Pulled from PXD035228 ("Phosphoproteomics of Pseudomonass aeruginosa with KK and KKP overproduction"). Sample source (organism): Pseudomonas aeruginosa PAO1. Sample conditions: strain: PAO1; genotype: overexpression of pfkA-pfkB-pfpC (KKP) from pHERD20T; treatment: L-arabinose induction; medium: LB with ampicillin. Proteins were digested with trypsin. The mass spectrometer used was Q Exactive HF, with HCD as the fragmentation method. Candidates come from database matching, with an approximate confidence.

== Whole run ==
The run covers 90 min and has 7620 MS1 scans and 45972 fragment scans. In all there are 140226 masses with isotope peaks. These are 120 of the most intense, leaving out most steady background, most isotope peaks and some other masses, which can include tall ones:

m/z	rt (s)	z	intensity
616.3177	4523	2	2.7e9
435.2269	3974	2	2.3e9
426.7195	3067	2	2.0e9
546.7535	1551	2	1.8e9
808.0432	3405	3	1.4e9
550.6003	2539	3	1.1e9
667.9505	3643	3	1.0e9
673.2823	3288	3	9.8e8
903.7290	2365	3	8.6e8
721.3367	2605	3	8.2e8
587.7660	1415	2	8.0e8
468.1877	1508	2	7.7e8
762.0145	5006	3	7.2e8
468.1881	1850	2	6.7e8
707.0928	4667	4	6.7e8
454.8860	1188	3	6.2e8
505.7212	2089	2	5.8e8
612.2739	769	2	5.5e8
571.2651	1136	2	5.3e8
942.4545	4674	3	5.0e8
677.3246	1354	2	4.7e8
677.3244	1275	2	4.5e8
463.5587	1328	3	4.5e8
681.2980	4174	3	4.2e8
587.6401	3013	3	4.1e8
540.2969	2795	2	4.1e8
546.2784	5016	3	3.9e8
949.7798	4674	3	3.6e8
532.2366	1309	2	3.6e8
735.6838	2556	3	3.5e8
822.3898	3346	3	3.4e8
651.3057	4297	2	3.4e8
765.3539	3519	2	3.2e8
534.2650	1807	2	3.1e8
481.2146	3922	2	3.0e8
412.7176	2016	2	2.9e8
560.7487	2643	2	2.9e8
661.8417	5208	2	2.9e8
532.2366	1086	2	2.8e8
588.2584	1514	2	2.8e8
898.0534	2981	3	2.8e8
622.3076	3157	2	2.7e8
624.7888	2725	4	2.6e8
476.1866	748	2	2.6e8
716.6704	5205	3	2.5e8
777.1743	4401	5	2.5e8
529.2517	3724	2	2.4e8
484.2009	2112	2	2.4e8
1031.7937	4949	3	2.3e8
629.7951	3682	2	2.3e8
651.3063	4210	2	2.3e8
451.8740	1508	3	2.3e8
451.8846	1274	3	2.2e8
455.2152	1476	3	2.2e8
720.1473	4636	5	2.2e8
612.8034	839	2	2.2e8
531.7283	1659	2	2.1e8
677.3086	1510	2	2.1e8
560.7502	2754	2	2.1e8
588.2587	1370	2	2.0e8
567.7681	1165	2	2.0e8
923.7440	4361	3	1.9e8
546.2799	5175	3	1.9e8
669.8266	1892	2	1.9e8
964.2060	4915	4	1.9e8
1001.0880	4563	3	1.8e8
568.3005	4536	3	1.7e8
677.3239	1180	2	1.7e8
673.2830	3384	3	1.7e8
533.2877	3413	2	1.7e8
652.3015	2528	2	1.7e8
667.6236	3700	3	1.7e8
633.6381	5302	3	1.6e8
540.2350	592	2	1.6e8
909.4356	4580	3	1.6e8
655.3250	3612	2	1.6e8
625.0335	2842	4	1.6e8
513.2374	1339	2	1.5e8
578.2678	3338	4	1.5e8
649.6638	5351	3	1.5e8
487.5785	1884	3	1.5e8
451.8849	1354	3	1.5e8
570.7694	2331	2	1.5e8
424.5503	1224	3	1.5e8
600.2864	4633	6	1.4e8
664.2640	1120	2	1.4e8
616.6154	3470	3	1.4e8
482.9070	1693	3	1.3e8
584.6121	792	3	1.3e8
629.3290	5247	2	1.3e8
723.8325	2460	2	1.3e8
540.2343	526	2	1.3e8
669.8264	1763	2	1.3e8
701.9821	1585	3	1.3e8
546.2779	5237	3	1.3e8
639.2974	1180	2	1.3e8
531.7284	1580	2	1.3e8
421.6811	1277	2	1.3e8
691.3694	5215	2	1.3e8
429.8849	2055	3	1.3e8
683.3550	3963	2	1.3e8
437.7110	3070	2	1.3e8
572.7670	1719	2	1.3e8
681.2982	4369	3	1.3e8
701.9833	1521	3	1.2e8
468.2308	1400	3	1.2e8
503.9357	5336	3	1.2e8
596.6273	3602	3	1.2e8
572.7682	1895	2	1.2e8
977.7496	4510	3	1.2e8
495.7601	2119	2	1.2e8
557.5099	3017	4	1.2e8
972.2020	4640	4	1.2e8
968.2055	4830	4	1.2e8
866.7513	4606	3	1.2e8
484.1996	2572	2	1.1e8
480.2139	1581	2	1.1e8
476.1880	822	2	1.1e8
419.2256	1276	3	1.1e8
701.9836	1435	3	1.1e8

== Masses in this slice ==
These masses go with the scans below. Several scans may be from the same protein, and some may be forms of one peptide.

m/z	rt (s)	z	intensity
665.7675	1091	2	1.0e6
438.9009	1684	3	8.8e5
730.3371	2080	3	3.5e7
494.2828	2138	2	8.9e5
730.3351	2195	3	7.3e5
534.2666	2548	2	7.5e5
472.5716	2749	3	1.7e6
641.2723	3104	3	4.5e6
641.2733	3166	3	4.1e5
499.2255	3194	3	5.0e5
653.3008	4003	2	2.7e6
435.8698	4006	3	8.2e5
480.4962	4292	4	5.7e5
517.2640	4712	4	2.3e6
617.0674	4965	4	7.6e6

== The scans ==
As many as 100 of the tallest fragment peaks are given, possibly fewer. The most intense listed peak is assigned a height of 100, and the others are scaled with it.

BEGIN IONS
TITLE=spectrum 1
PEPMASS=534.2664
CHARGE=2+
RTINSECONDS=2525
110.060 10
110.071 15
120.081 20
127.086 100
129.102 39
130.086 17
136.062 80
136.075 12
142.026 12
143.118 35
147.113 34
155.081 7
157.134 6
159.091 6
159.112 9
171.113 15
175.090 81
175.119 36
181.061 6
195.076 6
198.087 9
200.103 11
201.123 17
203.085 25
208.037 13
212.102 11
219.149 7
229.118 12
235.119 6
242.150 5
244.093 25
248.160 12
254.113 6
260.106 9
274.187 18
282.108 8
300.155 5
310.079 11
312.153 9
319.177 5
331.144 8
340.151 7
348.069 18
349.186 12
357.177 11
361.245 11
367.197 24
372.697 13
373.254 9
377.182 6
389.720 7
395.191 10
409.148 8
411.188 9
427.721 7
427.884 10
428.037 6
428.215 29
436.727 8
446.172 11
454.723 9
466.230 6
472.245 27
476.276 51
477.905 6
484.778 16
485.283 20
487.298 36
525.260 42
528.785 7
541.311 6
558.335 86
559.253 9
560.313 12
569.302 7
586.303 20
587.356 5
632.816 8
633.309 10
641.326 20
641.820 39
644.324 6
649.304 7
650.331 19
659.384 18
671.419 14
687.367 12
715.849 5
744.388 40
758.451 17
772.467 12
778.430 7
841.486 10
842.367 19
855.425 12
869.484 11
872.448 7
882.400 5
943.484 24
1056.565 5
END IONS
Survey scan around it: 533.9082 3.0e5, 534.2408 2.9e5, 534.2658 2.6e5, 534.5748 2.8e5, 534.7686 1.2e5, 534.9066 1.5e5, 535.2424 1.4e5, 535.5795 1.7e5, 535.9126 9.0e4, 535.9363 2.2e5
Identified fragments:
558.335,y5
525.260,parent-H2O(2+)
175.119,y1
487.298,y4
274.187,y2
671.419,y6
772.467,y7
841.486,y8-H3PO4
373.254,y3
198.087,b2-H3PO4
541.311,y5-NH3
Best candidate: QS(+79.97)TIANVVR (prob. 98%)
Source protein: ATP synthase subunit alpha (atpA, Q9HT18)

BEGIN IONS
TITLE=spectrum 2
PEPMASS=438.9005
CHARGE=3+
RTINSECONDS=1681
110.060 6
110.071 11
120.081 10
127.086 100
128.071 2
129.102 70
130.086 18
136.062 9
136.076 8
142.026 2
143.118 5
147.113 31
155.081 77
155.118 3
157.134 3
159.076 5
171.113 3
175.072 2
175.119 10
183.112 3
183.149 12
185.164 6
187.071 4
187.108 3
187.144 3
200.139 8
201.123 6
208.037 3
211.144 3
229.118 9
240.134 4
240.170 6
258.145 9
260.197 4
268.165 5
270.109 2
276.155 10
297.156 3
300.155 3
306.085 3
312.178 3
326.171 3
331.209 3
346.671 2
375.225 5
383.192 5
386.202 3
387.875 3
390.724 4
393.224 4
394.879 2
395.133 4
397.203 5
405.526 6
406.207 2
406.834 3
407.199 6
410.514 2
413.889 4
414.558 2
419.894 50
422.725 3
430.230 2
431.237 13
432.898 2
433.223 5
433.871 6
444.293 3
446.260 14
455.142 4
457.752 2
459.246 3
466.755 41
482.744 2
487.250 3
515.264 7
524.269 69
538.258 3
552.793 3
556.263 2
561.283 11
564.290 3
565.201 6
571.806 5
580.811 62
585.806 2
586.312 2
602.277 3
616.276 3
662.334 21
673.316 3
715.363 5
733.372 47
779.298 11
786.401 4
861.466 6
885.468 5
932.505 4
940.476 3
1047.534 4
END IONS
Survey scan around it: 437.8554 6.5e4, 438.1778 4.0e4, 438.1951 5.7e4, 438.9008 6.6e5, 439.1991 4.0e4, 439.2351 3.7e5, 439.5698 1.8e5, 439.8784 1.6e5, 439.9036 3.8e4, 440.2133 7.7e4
Identified fragments:
127.086,a2
155.081,b2
129.102,y1-H2O
524.269,y10(2+)
580.811,y11(2+)
419.894,y12(3+)
733.372,y7
466.755,y9(2+)
147.113,y1
662.334,y6
130.086,y1-NH3
446.260,y4
431.237,y8(2+)
183.149,internal-PI-CO
561.283,y5
276.155,y2
229.118,internal-ID
258.145,y2-H2O
200.139,internal-AK
515.264,y10-H2O(2+)
201.123,internal-ID-CO
861.466,y8
240.170,a3
268.165,b3
383.192,b4
571.806,y11-H2O(2+)
433.223,parent-NH3(3+)
375.225,y3
715.363,y7-H2O
143.118,internal-AV-CO
159.076,internal-DA-CO
1047.534,y10
187.071,internal-DA
932.505,y9
326.171,internal-PID
300.155,internal-IDA
211.144,internal-PI
386.202,internal-DAKA
422.725,y8-NH3(2+)
171.113,internal-AV
940.476,b10
457.752,y9-H2O(2+)
432.898,parent-H2O(3+)
Best candidate: GPIDAKATDAVEK (prob. 99%)
Source protein: ATP synthase subunit alpha (atpA, Q9HT18)

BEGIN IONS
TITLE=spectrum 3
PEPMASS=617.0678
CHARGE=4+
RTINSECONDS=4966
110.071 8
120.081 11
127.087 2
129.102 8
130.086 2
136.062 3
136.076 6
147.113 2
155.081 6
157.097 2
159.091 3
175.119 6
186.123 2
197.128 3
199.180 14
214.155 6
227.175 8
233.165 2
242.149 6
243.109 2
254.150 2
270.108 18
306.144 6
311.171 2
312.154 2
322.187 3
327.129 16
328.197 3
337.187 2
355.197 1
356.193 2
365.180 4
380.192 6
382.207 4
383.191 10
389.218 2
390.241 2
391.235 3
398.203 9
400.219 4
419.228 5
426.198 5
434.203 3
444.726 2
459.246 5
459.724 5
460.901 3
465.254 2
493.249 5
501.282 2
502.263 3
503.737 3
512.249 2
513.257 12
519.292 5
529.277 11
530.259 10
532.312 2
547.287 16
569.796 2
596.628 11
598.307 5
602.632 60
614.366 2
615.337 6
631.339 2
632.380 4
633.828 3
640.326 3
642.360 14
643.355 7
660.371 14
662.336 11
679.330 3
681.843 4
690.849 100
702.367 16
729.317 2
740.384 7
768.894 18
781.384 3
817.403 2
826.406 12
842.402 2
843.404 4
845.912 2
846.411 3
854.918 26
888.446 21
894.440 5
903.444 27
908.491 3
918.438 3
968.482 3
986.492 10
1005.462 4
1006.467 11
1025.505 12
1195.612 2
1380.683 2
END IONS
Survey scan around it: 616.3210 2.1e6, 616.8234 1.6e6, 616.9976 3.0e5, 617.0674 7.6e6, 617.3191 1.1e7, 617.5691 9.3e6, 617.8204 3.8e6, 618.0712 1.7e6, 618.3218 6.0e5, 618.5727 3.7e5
Identified fragments:
690.849,y13(2+)
602.632,y18(3+)
903.444,y18(2+)
854.918,y17(2+)
888.446,y7
768.894,y15(2+)
270.108,internal-PGD
547.287,b5
327.129,internal-PGDG
702.367,y6
660.371,b6
642.360,b6-H2O
1025.505,y8
826.406,y16(2+)
513.257,y8(2+)
662.336,y12(2+)
120.081,imm(F)
529.277,b5-H2O
383.191,b4-NH3
986.492,b10
530.259,b5-NH3
110.071,imm(H)
129.102,internal-GV-CO
740.384,y14(2+)
242.149,b2
214.155,a2
615.337,y5
306.144,internal-SAF
155.081,internal-PG
175.119,y1
459.246,y3
519.292,a5
598.307,y10(2+)
419.228,internal-LSAF
894.440,y18-H2O(2+)
426.198,internal-PGDGV
400.219,b4
632.380,a6
681.843,y13-H2O(2+)
382.207,b4-H2O
460.901,y13(3+)
968.482,b10-H2O
640.326,y19(3+)
322.187,y2
633.828,y11(2+)
846.411,y17-NH3(2+)
159.091,imm(W)
312.154,b3-NH3
845.912,y17-H2O(2+)
127.087,internal-PG-CO
444.726,y7(2+)
157.097,internal-GV
1195.612,y10
243.109,internal-GGAG
311.171,b3-H2O
817.403,y16-H2O(2+)
1380.683,y13
569.796,y9(2+)
Best candidate: QLSAFLPGDGVGGAGLHWSGVHFR (prob. 99%)
Source protein: Gluconate dehydrogenase (PA2265, Q9I1K8)

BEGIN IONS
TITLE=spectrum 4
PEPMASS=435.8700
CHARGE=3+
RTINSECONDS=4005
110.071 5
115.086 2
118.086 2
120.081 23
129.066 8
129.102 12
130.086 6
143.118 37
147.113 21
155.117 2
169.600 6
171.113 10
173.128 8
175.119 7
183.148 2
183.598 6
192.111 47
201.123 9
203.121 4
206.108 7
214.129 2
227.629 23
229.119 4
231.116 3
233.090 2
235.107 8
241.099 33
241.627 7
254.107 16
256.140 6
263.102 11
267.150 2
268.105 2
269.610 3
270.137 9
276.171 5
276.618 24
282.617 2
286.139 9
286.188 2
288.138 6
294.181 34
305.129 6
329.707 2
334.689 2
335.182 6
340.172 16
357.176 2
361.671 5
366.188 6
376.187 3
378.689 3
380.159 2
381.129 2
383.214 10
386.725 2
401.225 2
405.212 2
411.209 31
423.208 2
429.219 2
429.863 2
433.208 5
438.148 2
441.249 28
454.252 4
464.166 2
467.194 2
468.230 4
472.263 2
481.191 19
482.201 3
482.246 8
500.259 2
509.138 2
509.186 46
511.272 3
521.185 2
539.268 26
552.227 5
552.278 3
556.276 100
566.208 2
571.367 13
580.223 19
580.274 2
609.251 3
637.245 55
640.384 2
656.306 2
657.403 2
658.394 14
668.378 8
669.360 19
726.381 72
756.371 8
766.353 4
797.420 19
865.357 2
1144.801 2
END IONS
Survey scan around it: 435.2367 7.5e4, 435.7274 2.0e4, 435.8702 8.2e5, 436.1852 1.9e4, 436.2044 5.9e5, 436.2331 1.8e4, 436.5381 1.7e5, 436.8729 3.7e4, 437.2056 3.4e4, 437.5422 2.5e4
Identified fragments:
556.276,y4
726.381,y6
637.245,b7
509.186,b5
143.118,internal-GI-CO
294.181,y2
411.209,b5-H3PO4
441.249,y3
539.268,b7-H3PO4
120.081,imm(F)
147.113,y1
669.360,y5
797.420,y7
481.191,a5
580.223,b6
340.172,b4-H3PO4
129.102,y1-H2O
263.102,internal-DF
171.113,internal-GI
270.137,b7-H3PO4(2+)
201.123,internal-ID-CO
286.139,internal-GID
482.246,b6-H3PO4
235.107,internal-DF-CO
129.066,internal-GA
206.108,b5-H3PO4(2+)
241.627,b6-H3PO4(2+)
130.086,y1-NH3
335.182,y5(2+)
276.171,y2-H2O
552.227,a6
433.208,internal-GIDF
229.119,internal-ID
609.251,a7
376.187,internal-IDF
429.863,parent-H2O(3+)
381.129,b3
438.148,b4
865.357,b9
357.176,internal-AGID
214.129,b2
Best candidate: GRS(+79.97)GAAGIDFFK (prob. 99%)
Source protein: Probable outer membrane protein (PA2760, Q9I083)

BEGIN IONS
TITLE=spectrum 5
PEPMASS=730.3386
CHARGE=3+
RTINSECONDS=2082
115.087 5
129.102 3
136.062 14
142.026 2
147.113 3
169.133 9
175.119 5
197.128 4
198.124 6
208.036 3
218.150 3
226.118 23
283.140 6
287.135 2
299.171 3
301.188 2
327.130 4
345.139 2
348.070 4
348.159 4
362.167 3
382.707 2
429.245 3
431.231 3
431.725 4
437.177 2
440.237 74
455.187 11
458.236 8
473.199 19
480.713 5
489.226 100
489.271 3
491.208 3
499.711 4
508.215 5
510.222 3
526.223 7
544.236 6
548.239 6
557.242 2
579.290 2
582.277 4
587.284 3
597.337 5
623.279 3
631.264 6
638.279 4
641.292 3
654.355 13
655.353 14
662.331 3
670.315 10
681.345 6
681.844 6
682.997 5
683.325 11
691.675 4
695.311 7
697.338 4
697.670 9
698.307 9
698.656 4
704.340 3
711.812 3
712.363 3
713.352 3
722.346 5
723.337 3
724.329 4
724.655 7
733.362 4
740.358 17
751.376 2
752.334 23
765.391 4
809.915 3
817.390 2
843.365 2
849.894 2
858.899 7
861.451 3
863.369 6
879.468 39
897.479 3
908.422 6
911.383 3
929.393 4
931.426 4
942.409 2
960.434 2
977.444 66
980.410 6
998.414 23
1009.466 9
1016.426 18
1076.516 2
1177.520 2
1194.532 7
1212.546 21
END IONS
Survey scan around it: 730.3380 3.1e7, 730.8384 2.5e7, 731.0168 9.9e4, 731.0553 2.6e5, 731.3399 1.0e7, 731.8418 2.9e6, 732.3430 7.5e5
Identified fragments:
489.226,y10(2+)
440.237,y10-H3PO4(2+)
977.444,y10
879.468,y10-H3PO4
226.118,internal-QP
752.334,y8
998.414,b11-H2O
1212.546,b13
473.199,b5
1016.426,b11
654.355,y8-H3PO4
455.187,b5-H2O
670.315,a7
169.133,internal-PV-CO
698.307,b7
697.670,parent-H3PO4(3+)
1194.532,b13-H2O
724.655,parent-NH3(3+)
695.311,y7
858.899,y18(2+)
544.236,internal-PQSGSS
863.369,y9-NH3
198.124,internal-QP-CO
283.140,internal-PQG
480.713,y10-NH3(2+)
597.337,y7-H3PO4
724.329,parent-H2O(3+)
929.393,b10
327.130,b4-H2O
197.128,internal-PV
348.159,y7(2+)
129.102,y1-H2O
809.915,y18-H3PO4(2+)
147.113,y1
299.171,y7-H3PO4(2+)
218.150,y2
587.284,y12(2+)
911.383,b10-H2O
429.245,y5-H3PO4
301.188,y3-H3PO4
287.135,internal-GTQ
1076.516,y11
345.139,b4
849.894,y18-H2O(2+)
Best candidate: ADGTQPQSGSSPVPQGPAGAT(+79.97)AK (prob. 99%)
Source protein: ATP-dependent RNA helicase RhlB (rhlB, A0ABD7K5H2)

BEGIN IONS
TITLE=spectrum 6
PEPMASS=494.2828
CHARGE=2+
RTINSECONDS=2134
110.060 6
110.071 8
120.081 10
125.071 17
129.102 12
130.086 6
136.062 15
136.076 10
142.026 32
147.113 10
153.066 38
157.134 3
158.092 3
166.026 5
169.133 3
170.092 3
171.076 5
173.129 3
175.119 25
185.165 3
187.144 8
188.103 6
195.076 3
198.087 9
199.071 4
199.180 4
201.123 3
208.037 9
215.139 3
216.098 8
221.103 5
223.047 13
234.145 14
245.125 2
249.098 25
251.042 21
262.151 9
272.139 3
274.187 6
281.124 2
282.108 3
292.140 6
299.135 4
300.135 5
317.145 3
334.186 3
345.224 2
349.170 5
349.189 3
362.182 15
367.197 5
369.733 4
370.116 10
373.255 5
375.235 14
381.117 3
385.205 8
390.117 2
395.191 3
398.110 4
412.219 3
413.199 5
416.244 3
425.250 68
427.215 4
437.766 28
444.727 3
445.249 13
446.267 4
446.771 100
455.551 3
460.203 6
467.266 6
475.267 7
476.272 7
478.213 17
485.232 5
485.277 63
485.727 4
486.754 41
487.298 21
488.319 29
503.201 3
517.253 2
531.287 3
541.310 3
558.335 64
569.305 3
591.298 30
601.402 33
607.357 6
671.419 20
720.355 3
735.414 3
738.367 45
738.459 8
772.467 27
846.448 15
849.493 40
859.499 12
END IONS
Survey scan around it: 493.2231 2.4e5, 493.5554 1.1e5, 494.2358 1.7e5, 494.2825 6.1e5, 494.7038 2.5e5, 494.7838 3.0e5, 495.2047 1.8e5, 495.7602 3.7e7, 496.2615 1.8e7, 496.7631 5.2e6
Relative to scan 1, this peptide measures about 79.97 Da lighter. Recurring here: that scan's y1, y2, y3, y4, y5, y6 and y7.
Identified fragments:
558.335,y5
485.277,parent-H2O(2+)
772.467,y7
175.119,y1
487.298,y4
671.419,y6
859.499,y8
198.087,b2-H2O
216.098,b2
274.187,y2
188.103,a2
373.255,y3
413.199,b4-NH3
199.071,b2-NH3
299.135,b3-H2O
541.310,y5-NH3
158.092,y1-NH3
412.219,b4-H2O
317.145,b3
Best candidate: QSTIANVVR (prob. 99%)
Source protein: ATP synthase subunit alpha (atpA, Q9HT18)

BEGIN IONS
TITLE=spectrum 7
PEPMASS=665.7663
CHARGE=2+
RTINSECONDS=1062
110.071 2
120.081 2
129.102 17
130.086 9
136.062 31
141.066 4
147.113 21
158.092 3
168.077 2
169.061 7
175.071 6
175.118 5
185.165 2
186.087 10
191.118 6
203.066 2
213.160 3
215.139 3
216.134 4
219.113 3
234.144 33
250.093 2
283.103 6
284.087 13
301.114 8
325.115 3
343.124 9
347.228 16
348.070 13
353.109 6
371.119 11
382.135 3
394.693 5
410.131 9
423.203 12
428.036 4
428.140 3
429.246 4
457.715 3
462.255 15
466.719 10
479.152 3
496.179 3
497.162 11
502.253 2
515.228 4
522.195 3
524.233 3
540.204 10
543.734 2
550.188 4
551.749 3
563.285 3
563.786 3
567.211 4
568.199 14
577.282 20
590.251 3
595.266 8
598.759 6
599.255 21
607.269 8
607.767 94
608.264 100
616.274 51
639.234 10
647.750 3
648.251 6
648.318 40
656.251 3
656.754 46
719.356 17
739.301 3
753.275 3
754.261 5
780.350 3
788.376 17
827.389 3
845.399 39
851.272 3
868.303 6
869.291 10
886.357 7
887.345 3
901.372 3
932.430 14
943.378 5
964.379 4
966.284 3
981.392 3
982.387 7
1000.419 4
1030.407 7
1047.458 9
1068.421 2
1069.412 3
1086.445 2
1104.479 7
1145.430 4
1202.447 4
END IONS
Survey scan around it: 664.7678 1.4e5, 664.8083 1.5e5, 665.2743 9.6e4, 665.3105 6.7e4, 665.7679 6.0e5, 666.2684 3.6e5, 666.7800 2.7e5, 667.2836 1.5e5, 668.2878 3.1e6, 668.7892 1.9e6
Identified fragments:
656.754,parent-H2O(2+)
648.318,y6
845.399,y9-H3PO4
234.144,y2
147.113,y1
577.282,y5
719.356,y7
788.376,y8-H3PO4
129.102,y1-H2O
347.228,y3
462.255,y4
932.430,y10-H3PO4
284.087,b3-NH3
423.203,y9-H3PO4(2+)
371.119,b4-NH3
466.719,y10-H3PO4(2+)
186.087,b2
1047.458,y11-H3PO4
130.086,y1-NH3
301.114,b3
886.357,y8
1104.479,y12-H3PO4
169.061,b2-NH3
1030.407,y10
175.071,internal-DS-CO
283.103,b3-H2O
394.693,y8-H3PO4(2+)
943.378,y9
1202.447,y12
216.134,y2-H2O
1145.430,y11
966.284,b10-H2O
524.233,y11-H3PO4(2+)
428.140,b5-NH3
158.092,a2
168.077,b2-H2O
203.066,internal-DS
Best candidate: QGDSGS(+79.97)AADDLSK (prob. 99%)
Source protein: Probable outer membrane protein (PA2760, Q9I083)

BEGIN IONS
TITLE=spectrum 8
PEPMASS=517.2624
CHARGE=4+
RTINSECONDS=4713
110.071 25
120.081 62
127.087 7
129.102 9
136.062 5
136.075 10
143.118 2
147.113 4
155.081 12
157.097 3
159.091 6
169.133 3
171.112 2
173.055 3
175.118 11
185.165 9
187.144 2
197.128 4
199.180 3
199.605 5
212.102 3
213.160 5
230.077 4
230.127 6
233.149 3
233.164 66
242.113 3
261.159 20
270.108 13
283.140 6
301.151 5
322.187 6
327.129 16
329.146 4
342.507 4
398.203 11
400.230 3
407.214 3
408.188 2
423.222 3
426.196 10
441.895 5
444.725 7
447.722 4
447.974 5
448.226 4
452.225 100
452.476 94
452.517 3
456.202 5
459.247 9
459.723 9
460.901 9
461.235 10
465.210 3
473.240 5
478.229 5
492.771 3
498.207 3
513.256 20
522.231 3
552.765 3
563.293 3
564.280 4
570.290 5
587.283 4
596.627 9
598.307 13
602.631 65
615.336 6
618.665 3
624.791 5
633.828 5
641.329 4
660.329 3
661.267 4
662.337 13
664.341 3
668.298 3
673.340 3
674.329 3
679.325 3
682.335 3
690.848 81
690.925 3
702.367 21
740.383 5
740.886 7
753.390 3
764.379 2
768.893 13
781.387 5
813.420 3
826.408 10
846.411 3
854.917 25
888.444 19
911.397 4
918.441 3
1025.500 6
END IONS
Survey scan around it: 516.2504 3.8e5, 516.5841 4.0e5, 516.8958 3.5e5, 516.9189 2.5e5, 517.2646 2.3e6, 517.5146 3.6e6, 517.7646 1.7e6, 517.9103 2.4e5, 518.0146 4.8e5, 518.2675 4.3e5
Against scan 3, the neutral mass is about 399.22 Da lighter. The peaks in common include scan 3's y12(2+), y13(2+), y13(3+), y14(2+), y15(2+), y16(2+), y17(2+) and y18(3+). Shifted by that mass: that scan's b10 to 587.283 (b6 here).
Identified fragments:
452.225,y18(4+)
452.476,y18(4+) M+1
690.848,y13(2+)
233.164,a2
602.631,y18(3+)
120.081,imm(F)
854.917,y17(2+)
110.071,imm(H)
702.367,y6
513.256,y8(2+)
261.159,b2
888.444,y7
327.129,internal-PGDG
662.337,y12(2+)
768.893,y15(2+)
598.307,y10(2+)
270.108,internal-PGD
155.081,internal-PG
175.118,y1
826.408,y16(2+)
426.196,internal-PGDGV
461.235,y13(3+) M+1
460.901,y13(3+)
129.102,internal-GV-CO
459.247,y3
127.087,internal-PG-CO
444.725,y7(2+)
740.886,y14(2+) M+1
159.091,imm(W)
322.187,y2
615.336,y5
230.127,y3(2+)
1025.500,y8
633.828,y11(2+)
740.383,y14(2+)
441.895,y12(3+)
587.283,b6
342.507,y8(3+)
329.146,internal-GDGV
230.077,internal-GDG
157.097,internal-GV
173.055,internal-GD
682.335,y13-NH3(2+)
846.411,y17-NH3(2+)
143.118,internal-GL-CO
171.112,internal-GL
Best candidate: FLPGDGVGGAGLHWSGVHFR (prob. 99%)
Source protein: Gluconate dehydrogenase (PA2265, Q9I1K8)

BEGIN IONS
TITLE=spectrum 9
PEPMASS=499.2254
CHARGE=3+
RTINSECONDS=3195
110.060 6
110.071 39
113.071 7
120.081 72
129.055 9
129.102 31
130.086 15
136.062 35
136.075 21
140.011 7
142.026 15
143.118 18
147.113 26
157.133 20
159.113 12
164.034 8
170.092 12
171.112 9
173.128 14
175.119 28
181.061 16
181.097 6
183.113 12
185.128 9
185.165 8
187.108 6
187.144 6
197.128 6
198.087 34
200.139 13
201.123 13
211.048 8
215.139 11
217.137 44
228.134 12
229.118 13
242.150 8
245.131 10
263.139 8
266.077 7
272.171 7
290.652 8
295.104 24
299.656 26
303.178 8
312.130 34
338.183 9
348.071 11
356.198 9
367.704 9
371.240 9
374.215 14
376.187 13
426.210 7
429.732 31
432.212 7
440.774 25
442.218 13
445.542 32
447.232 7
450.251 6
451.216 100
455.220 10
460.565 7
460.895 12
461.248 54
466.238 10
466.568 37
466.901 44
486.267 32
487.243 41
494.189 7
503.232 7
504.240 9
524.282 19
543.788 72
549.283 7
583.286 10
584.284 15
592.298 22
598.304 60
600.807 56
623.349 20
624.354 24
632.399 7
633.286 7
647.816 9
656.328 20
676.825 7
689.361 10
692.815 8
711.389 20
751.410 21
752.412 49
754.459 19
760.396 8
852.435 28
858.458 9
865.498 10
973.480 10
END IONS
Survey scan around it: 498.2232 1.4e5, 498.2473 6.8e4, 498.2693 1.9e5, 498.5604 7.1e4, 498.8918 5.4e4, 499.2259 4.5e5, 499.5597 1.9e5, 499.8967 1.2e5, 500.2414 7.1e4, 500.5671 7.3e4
Identified fragments:
543.788,y9(2+)
120.081,imm(F)
598.304,y5
600.807,y10(2+)
461.248,y4
466.901,parent-H3PO4(3+) M+1
487.243,y8(2+)
110.071,imm(H)
466.568,parent-H3PO4(3+)
312.130,b3-H3PO4
198.087,b2-H3PO4
429.732,y7(2+)
175.119,y1
299.656,y5(2+)
592.298,y10-NH3(2+)
656.328,y11-NH3(2+)
711.389,y6
374.215,y3
376.187,internal-LDF
973.480,y8
858.458,y7
356.198,y6(2+)
338.183,internal-IHS
290.652,y5-H2O(2+)
303.178,y2
140.011,a1
Best candidate: S(+79.97)QNLDFIHSAQR (prob. 99%)
Source protein: Arabinose 5-phosphate isomerase KdsD (kdsD, Q9HVW0)

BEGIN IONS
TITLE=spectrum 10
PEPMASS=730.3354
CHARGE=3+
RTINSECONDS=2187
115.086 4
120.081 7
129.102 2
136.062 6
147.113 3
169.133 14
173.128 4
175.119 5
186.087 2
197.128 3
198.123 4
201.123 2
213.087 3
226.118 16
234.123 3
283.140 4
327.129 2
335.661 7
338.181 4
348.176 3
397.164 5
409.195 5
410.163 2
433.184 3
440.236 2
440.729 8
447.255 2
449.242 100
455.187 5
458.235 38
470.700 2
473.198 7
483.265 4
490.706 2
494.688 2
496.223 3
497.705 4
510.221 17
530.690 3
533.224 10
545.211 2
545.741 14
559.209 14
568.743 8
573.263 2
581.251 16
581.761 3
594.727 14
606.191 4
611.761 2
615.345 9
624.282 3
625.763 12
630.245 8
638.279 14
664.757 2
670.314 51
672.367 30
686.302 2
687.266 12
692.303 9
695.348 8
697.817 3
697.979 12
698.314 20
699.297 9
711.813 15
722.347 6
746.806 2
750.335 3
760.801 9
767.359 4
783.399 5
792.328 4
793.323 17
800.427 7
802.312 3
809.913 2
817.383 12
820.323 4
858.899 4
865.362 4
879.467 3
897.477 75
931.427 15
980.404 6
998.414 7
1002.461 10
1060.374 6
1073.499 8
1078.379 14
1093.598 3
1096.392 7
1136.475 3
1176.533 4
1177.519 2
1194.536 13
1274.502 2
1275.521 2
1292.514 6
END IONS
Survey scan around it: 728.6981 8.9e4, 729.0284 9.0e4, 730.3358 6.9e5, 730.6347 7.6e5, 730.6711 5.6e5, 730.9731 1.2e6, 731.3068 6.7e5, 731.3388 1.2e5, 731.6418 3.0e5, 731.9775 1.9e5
Identified fragments:
449.242,y10(2+)
897.477,y10
670.314,a7
672.367,y8
698.314,b7
226.118,internal-GPA
1078.379,b11-H2O
1194.536,b13-H3PO4
615.345,y7
440.729,y10-NH3(2+)
800.427,y9
473.198,b5
998.414,b11-H3PO4
1096.392,b11
1292.514,b13
455.187,b5-H2O
783.399,y9-NH3
283.140,internal-PQG
858.899,y18(2+)
1093.598,y12
879.467,y10-H2O
147.113,y1
327.129,b4-H2O
440.236,y10-H2O(2+)
201.123,y2-NH3
129.102,y1-H2O
1274.502,b13-H2O
809.913,y18-H3PO4(2+)
447.255,y5
Best candidate: ADGTQPQS(+79.97)GSSPVPQGPAGATAK (prob. 40%); else ADGTQPQSGSS(+79.97)PVPQGPAGATAK (prob. 25%); else ADGTQPQSGS(+79.97)SPVPQGPAGATAK (prob. 20%)
Source protein: ATP-dependent RNA helicase RhlB (rhlB, A0ABD7K5H2)

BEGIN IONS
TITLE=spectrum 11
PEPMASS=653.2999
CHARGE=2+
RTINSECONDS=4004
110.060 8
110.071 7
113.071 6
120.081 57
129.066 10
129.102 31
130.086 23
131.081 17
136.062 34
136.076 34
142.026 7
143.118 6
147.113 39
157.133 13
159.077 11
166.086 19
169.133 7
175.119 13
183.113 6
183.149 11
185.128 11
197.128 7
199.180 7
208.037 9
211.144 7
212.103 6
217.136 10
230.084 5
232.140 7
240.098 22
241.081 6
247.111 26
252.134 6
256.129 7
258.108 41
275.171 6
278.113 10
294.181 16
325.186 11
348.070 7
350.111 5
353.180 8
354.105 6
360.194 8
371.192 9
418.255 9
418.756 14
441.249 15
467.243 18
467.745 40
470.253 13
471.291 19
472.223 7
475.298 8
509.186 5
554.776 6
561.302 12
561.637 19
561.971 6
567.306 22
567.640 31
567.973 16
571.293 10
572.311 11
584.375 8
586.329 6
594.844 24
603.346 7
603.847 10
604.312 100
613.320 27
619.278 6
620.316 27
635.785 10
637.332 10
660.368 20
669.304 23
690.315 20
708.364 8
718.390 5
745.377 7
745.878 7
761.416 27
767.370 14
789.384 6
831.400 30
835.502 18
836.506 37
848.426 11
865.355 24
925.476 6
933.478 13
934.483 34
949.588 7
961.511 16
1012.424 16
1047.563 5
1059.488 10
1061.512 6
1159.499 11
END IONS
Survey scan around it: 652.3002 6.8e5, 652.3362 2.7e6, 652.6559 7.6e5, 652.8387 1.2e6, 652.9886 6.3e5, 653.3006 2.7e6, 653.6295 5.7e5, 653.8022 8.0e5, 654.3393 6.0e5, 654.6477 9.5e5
Same neutral mass as scan 4, at another charge and at about the same time. Shared peaks include that scan's b5, b9, y1, y2 and y3.
Identified fragments:
604.312,parent-H3PO4(2+)
120.081,imm(F)
147.113,y1
129.102,y1-H2O
865.355,b9
130.086,y1-NH3
294.181,y2
1012.424,b10
441.249,y3
1159.499,b11
708.364,y6-H2O
925.476,y9
1061.512,b11-H3PO4
509.186,b5
Best candidate: GRS(+79.97)GAAGIDFFK (prob. 90%)
Source protein: Probable outer membrane protein (PA2760, Q9I083)

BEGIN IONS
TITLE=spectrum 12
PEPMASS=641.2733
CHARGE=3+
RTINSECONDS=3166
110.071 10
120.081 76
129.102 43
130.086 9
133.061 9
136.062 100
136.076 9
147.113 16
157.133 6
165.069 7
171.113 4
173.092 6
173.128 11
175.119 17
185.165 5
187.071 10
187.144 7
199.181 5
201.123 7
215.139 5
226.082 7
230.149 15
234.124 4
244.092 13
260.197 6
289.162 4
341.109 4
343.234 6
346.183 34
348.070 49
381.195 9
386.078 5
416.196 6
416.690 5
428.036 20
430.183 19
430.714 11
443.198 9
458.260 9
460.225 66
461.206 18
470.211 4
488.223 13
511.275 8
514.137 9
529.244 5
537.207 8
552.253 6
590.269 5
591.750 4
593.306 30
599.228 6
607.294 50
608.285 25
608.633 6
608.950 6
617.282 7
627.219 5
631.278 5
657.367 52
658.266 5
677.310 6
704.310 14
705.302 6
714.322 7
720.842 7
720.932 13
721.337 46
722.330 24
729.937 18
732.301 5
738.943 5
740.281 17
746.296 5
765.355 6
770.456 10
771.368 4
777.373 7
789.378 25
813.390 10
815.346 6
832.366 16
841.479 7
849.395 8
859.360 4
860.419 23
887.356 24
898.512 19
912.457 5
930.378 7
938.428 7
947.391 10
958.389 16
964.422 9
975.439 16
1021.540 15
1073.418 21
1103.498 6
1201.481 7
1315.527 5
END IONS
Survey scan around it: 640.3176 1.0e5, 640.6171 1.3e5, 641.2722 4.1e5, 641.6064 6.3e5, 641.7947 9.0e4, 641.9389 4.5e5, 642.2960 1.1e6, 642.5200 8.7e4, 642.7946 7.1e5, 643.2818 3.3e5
Identified fragments:
120.081,imm(F)
460.225,y4
607.294,y5
721.337,y6
346.183,y3
789.378,b7-H3PO4
887.356,b7
860.419,b8-H3PO4
1073.418,b9
175.119,y1
740.281,b6
958.389,b8
975.439,b9-H3PO4
832.366,y7-NH3
230.149,b2
704.310,y6-NH3
244.092,internal-DQ
488.223,b9-H3PO4(2+)
430.714,b8-H3PO4(2+)
187.071,internal-AD
947.391,y8-NH3
443.198,y4-NH3
458.260,b4
964.422,y8
537.207,b9(2+)
849.395,y7
1201.481,b10
552.253,b10-H3PO4(2+)
1103.498,b10-H3PO4
343.234,b3
590.269,y5-NH3
1315.527,b11
416.690,y7-NH3(2+)
658.266,b11(2+)
289.162,y2
859.360,a7
Best candidate: TKLDS(+79.97)DFADQNFNGNR (prob. 98%)
Source protein: Probable outer membrane protein (PA2760, Q9I083)

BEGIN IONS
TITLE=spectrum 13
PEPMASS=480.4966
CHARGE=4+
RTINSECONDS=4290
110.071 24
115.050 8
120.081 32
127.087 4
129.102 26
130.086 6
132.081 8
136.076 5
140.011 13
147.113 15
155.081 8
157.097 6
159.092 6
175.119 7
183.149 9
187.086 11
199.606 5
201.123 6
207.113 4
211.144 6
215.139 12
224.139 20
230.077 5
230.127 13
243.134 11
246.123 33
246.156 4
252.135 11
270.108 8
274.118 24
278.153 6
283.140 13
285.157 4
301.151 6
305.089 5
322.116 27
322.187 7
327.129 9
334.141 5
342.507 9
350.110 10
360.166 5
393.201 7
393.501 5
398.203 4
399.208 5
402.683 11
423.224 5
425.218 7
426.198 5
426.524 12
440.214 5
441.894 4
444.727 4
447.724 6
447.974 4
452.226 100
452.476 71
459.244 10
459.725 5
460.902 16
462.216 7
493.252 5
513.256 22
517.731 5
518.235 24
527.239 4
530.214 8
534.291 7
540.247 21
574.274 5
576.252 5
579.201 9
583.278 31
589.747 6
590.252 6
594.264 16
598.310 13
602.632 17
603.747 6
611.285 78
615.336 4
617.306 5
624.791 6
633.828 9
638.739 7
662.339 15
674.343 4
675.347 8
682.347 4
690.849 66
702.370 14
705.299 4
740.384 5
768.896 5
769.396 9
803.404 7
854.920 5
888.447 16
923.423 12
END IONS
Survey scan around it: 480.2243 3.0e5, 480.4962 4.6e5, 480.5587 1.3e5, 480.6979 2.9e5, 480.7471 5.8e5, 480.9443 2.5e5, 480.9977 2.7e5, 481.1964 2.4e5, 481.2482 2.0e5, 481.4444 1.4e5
Relative to scan 8, this peptide measures about 147.06 Da lighter. The peaks in common include that scan's y12(3+), y13(2+), y13(3+), y14(2+), y15(2+), y17(2+), y18(3+) and y18(4+). Shifted by that mass: scan 8's b6 to 440.214 (b5 here).
Identified fragments:
452.226,y18(4+)
452.476,y18(4+) M+1
690.849,y13(2+)
120.081,imm(F)
110.071,imm(H)
513.256,y8(2+)
602.632,y18(3+)
888.447,y7
460.902,y13(3+)
662.339,y12(2+)
702.370,y6
230.127,y3(2+)
598.310,y10(2+)
459.244,y3
327.129,internal-PGDG
183.149,a2
633.828,y11(2+)
342.507,y8(3+)
769.396,y15(2+) M+1
270.108,internal-PGD
175.119,y1
322.187,y2
211.144,b2
159.092,imm(W)
399.208,y10(3+)
854.920,y17(2+)
768.896,y15(2+)
230.077,internal-GDG
426.198,internal-PGDGV
440.214,b5
740.384,y14(2+)
444.727,y7(2+)
441.894,y12(3+)
615.336,y5
285.157,internal-VGGA
Best candidate: LPGDGVGGAGLHWSGVHFR (prob. 99%)
Source protein: Gluconate dehydrogenase (PA2265, Q9I1K8)

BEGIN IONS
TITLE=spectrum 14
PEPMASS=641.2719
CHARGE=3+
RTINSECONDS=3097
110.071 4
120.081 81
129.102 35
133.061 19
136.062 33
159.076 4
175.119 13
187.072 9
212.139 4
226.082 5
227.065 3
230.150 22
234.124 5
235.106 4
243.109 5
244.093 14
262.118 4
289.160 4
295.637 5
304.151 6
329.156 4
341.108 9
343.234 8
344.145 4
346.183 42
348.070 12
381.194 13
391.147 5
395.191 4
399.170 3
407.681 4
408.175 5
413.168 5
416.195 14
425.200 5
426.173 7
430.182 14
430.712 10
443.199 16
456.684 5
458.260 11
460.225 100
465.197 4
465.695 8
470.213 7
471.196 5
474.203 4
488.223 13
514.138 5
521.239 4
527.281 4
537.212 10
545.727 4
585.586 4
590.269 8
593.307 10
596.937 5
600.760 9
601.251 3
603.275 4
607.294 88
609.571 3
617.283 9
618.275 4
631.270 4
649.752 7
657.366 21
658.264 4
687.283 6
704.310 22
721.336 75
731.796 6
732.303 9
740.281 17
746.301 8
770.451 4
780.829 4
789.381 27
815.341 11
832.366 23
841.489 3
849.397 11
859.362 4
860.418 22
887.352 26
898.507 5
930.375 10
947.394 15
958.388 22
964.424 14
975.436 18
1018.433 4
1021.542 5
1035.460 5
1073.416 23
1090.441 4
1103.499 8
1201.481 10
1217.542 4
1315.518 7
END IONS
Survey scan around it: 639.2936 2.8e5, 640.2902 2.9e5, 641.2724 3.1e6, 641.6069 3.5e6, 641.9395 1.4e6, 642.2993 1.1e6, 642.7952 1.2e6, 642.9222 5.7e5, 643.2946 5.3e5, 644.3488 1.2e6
Same precursor as scan 12. The peaks in common include that scan's y1, y2, y3, y4, y5, y6, y7 and y8.
Identified fragments:
460.225,y4
607.294,y5
120.081,imm(F)
721.336,y6
346.183,y3
789.381,b7-H3PO4
887.352,b7
1073.416,b9
832.366,y7-NH3
860.418,b8-H3PO4
958.388,b8
704.310,y6-NH3
230.150,b2
975.436,b9-H3PO4
740.281,b6
443.199,y4-NH3
947.394,y8-NH3
964.424,y8
244.093,internal-DQ
175.119,y1
488.223,b9-H3PO4(2+)
458.260,b4
849.397,y7
537.212,b9(2+)
430.712,b8-H3PO4(2+)
1201.481,b10
732.303,b12(2+) M+1
187.072,internal-AD
343.234,b3
1103.499,b10-H3PO4
590.269,y5-NH3
1315.518,b11
649.752,b11-NH3(2+)
304.151,y5(2+)
731.796,b12(2+)
1035.460,y9
234.124,internal-NF-CO
425.200,y7(2+)
243.109,internal-QN
295.637,y5-NH3(2+)
859.362,a7
329.156,y3-NH3
1018.433,y9-NH3
212.139,b2-H2O
395.191,b7-H3PO4(2+)
658.264,b11(2+)
1217.542,b11-H3PO4
262.118,internal-NF
474.203,y8-NH3(2+)
289.160,y2
159.076,internal-AD-CO
527.281,b5-H3PO4
Best candidate: TKLDS(+79.97)DFADQNFNGNR (prob. 95%)
Source protein: Probable outer membrane protein (PA2760, Q9I083)

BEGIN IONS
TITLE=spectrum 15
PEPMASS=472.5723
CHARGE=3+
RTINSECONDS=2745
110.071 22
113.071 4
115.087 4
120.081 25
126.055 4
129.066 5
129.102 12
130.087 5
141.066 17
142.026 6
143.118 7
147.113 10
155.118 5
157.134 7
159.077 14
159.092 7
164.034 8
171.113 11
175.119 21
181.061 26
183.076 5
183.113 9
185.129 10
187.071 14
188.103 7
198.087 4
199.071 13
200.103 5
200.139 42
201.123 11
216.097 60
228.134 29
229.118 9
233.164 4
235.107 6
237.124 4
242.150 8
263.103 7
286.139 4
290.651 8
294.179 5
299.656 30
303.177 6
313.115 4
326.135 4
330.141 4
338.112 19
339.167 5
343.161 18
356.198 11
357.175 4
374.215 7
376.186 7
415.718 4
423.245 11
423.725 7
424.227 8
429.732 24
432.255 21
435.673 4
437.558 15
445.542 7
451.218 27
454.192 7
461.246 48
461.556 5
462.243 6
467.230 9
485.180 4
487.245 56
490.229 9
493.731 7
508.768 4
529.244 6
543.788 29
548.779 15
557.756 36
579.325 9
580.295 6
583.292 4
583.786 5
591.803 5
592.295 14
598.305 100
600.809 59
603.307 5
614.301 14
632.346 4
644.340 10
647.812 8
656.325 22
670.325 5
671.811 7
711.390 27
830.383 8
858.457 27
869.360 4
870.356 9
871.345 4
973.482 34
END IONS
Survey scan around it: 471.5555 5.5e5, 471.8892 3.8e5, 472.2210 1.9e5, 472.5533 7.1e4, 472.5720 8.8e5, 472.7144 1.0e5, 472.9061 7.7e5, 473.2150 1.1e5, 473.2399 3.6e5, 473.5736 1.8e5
Compared with scan 9, the neutral mass is about 79.96 Da lighter. Recurring here: scan 9's y6, y6(2+), y7, y7(2+), y8, y8(2+), y9(2+) and y10(2+).
Identified fragments:
598.305,y5
216.097,b2
600.809,y10(2+)
487.245,y8(2+)
461.246,y4
200.139,internal-NL-CO
973.482,y8
299.656,y5(2+)
543.788,y9(2+)
228.134,internal-NL
711.390,y6
858.457,y7
120.081,imm(F)
429.732,y7(2+)
110.071,imm(H)
656.325,y11-NH3(2+)
175.119,y1
343.161,internal-NLD
141.066,internal-SA-H2O
592.295,y10-NH3(2+)
159.077,internal-SA
199.071,b2-NH3
356.198,y6(2+)
201.123,internal-LD-CO
229.118,internal-LD
490.229,internal-NLDF
290.651,y5-H2O(2+)
374.215,y3
263.103,internal-DF
376.186,internal-LDF
188.103,a2
235.107,internal-DF-CO
580.295,y5-H2O
303.177,y2
591.803,y10-H2O(2+)
200.103,internal-AQ
198.087,b2-H2O
313.115,b3-NH3
330.141,b3
Best candidate: SQNLDFIHSAQR (prob. 99%)
Source protein: Arabinose 5-phosphate isomerase KdsD (kdsD, Q9HVW0)

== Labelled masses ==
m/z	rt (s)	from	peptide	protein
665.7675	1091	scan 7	QGDSGS(+79.97)AADDLSK	Probable outer membrane protein (Q9I083)
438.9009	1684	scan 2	GPIDAKATDAVEK	atpA
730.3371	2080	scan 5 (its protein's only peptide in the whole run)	ADGTQPQSGSSPVPQGPAGAT(+79.97)AK	rhlB (rests on one peptide)
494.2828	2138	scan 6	QSTIANVVR	atpA
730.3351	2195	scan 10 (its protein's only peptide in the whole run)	ADGTQPQS(+79.97)GSSPVPQGPAGATAK (site uncertain)	rhlB (rests on one peptide)
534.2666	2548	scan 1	QS(+79.97)TIANVVR	atpA
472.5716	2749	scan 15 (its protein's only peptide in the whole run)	SQNLDFIHSAQR	kdsD (rests on one peptide)
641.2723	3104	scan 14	TKLDS(+79.97)DFADQNFNGNR	Probable outer membrane protein (Q9I083)
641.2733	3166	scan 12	TKLDS(+79.97)DFADQNFNGNR	Probable outer membrane protein (Q9I083)
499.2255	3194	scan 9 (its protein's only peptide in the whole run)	S(+79.97)QNLDFIHSAQR	kdsD (rests on one peptide)
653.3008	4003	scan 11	GRS(+79.97)GAAGIDFFK	Probable outer membrane protein (Q9I083)
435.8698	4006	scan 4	GRS(+79.97)GAAGIDFFK	Probable outer membrane protein (Q9I083)
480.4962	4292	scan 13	LPGDGVGGAGLHWSGVHFR	Gluconate dehydrogenase (Q9I1K8)
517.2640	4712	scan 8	FLPGDGVGGAGLHWSGVHFR	Gluconate dehydrogenase (Q9I1K8)
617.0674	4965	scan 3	QLSAFLPGDGVGGAGLHWSGVHFR	Gluconate dehydrogenase (Q9I1K8)

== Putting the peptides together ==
- Scans 1, 2 and 6: 2 peptides of ATP synthase subunit alpha (atpA, Q9HT18). These scans cover residues 120-132 and 203-211 of its 514 residues.
- Scans 3, 8 and 13: 3 peptides of Gluconate dehydrogenase (PA2265, Q9I1K8). These scans cover residues 89-112 of its 591 residues.
- Scans 4, 7, 11, 12 and 14: 3 peptides of Probable outer membrane protein (PA2760, Q9I083). These scans cover residues 95-119 and 250-265 of its 425 residues.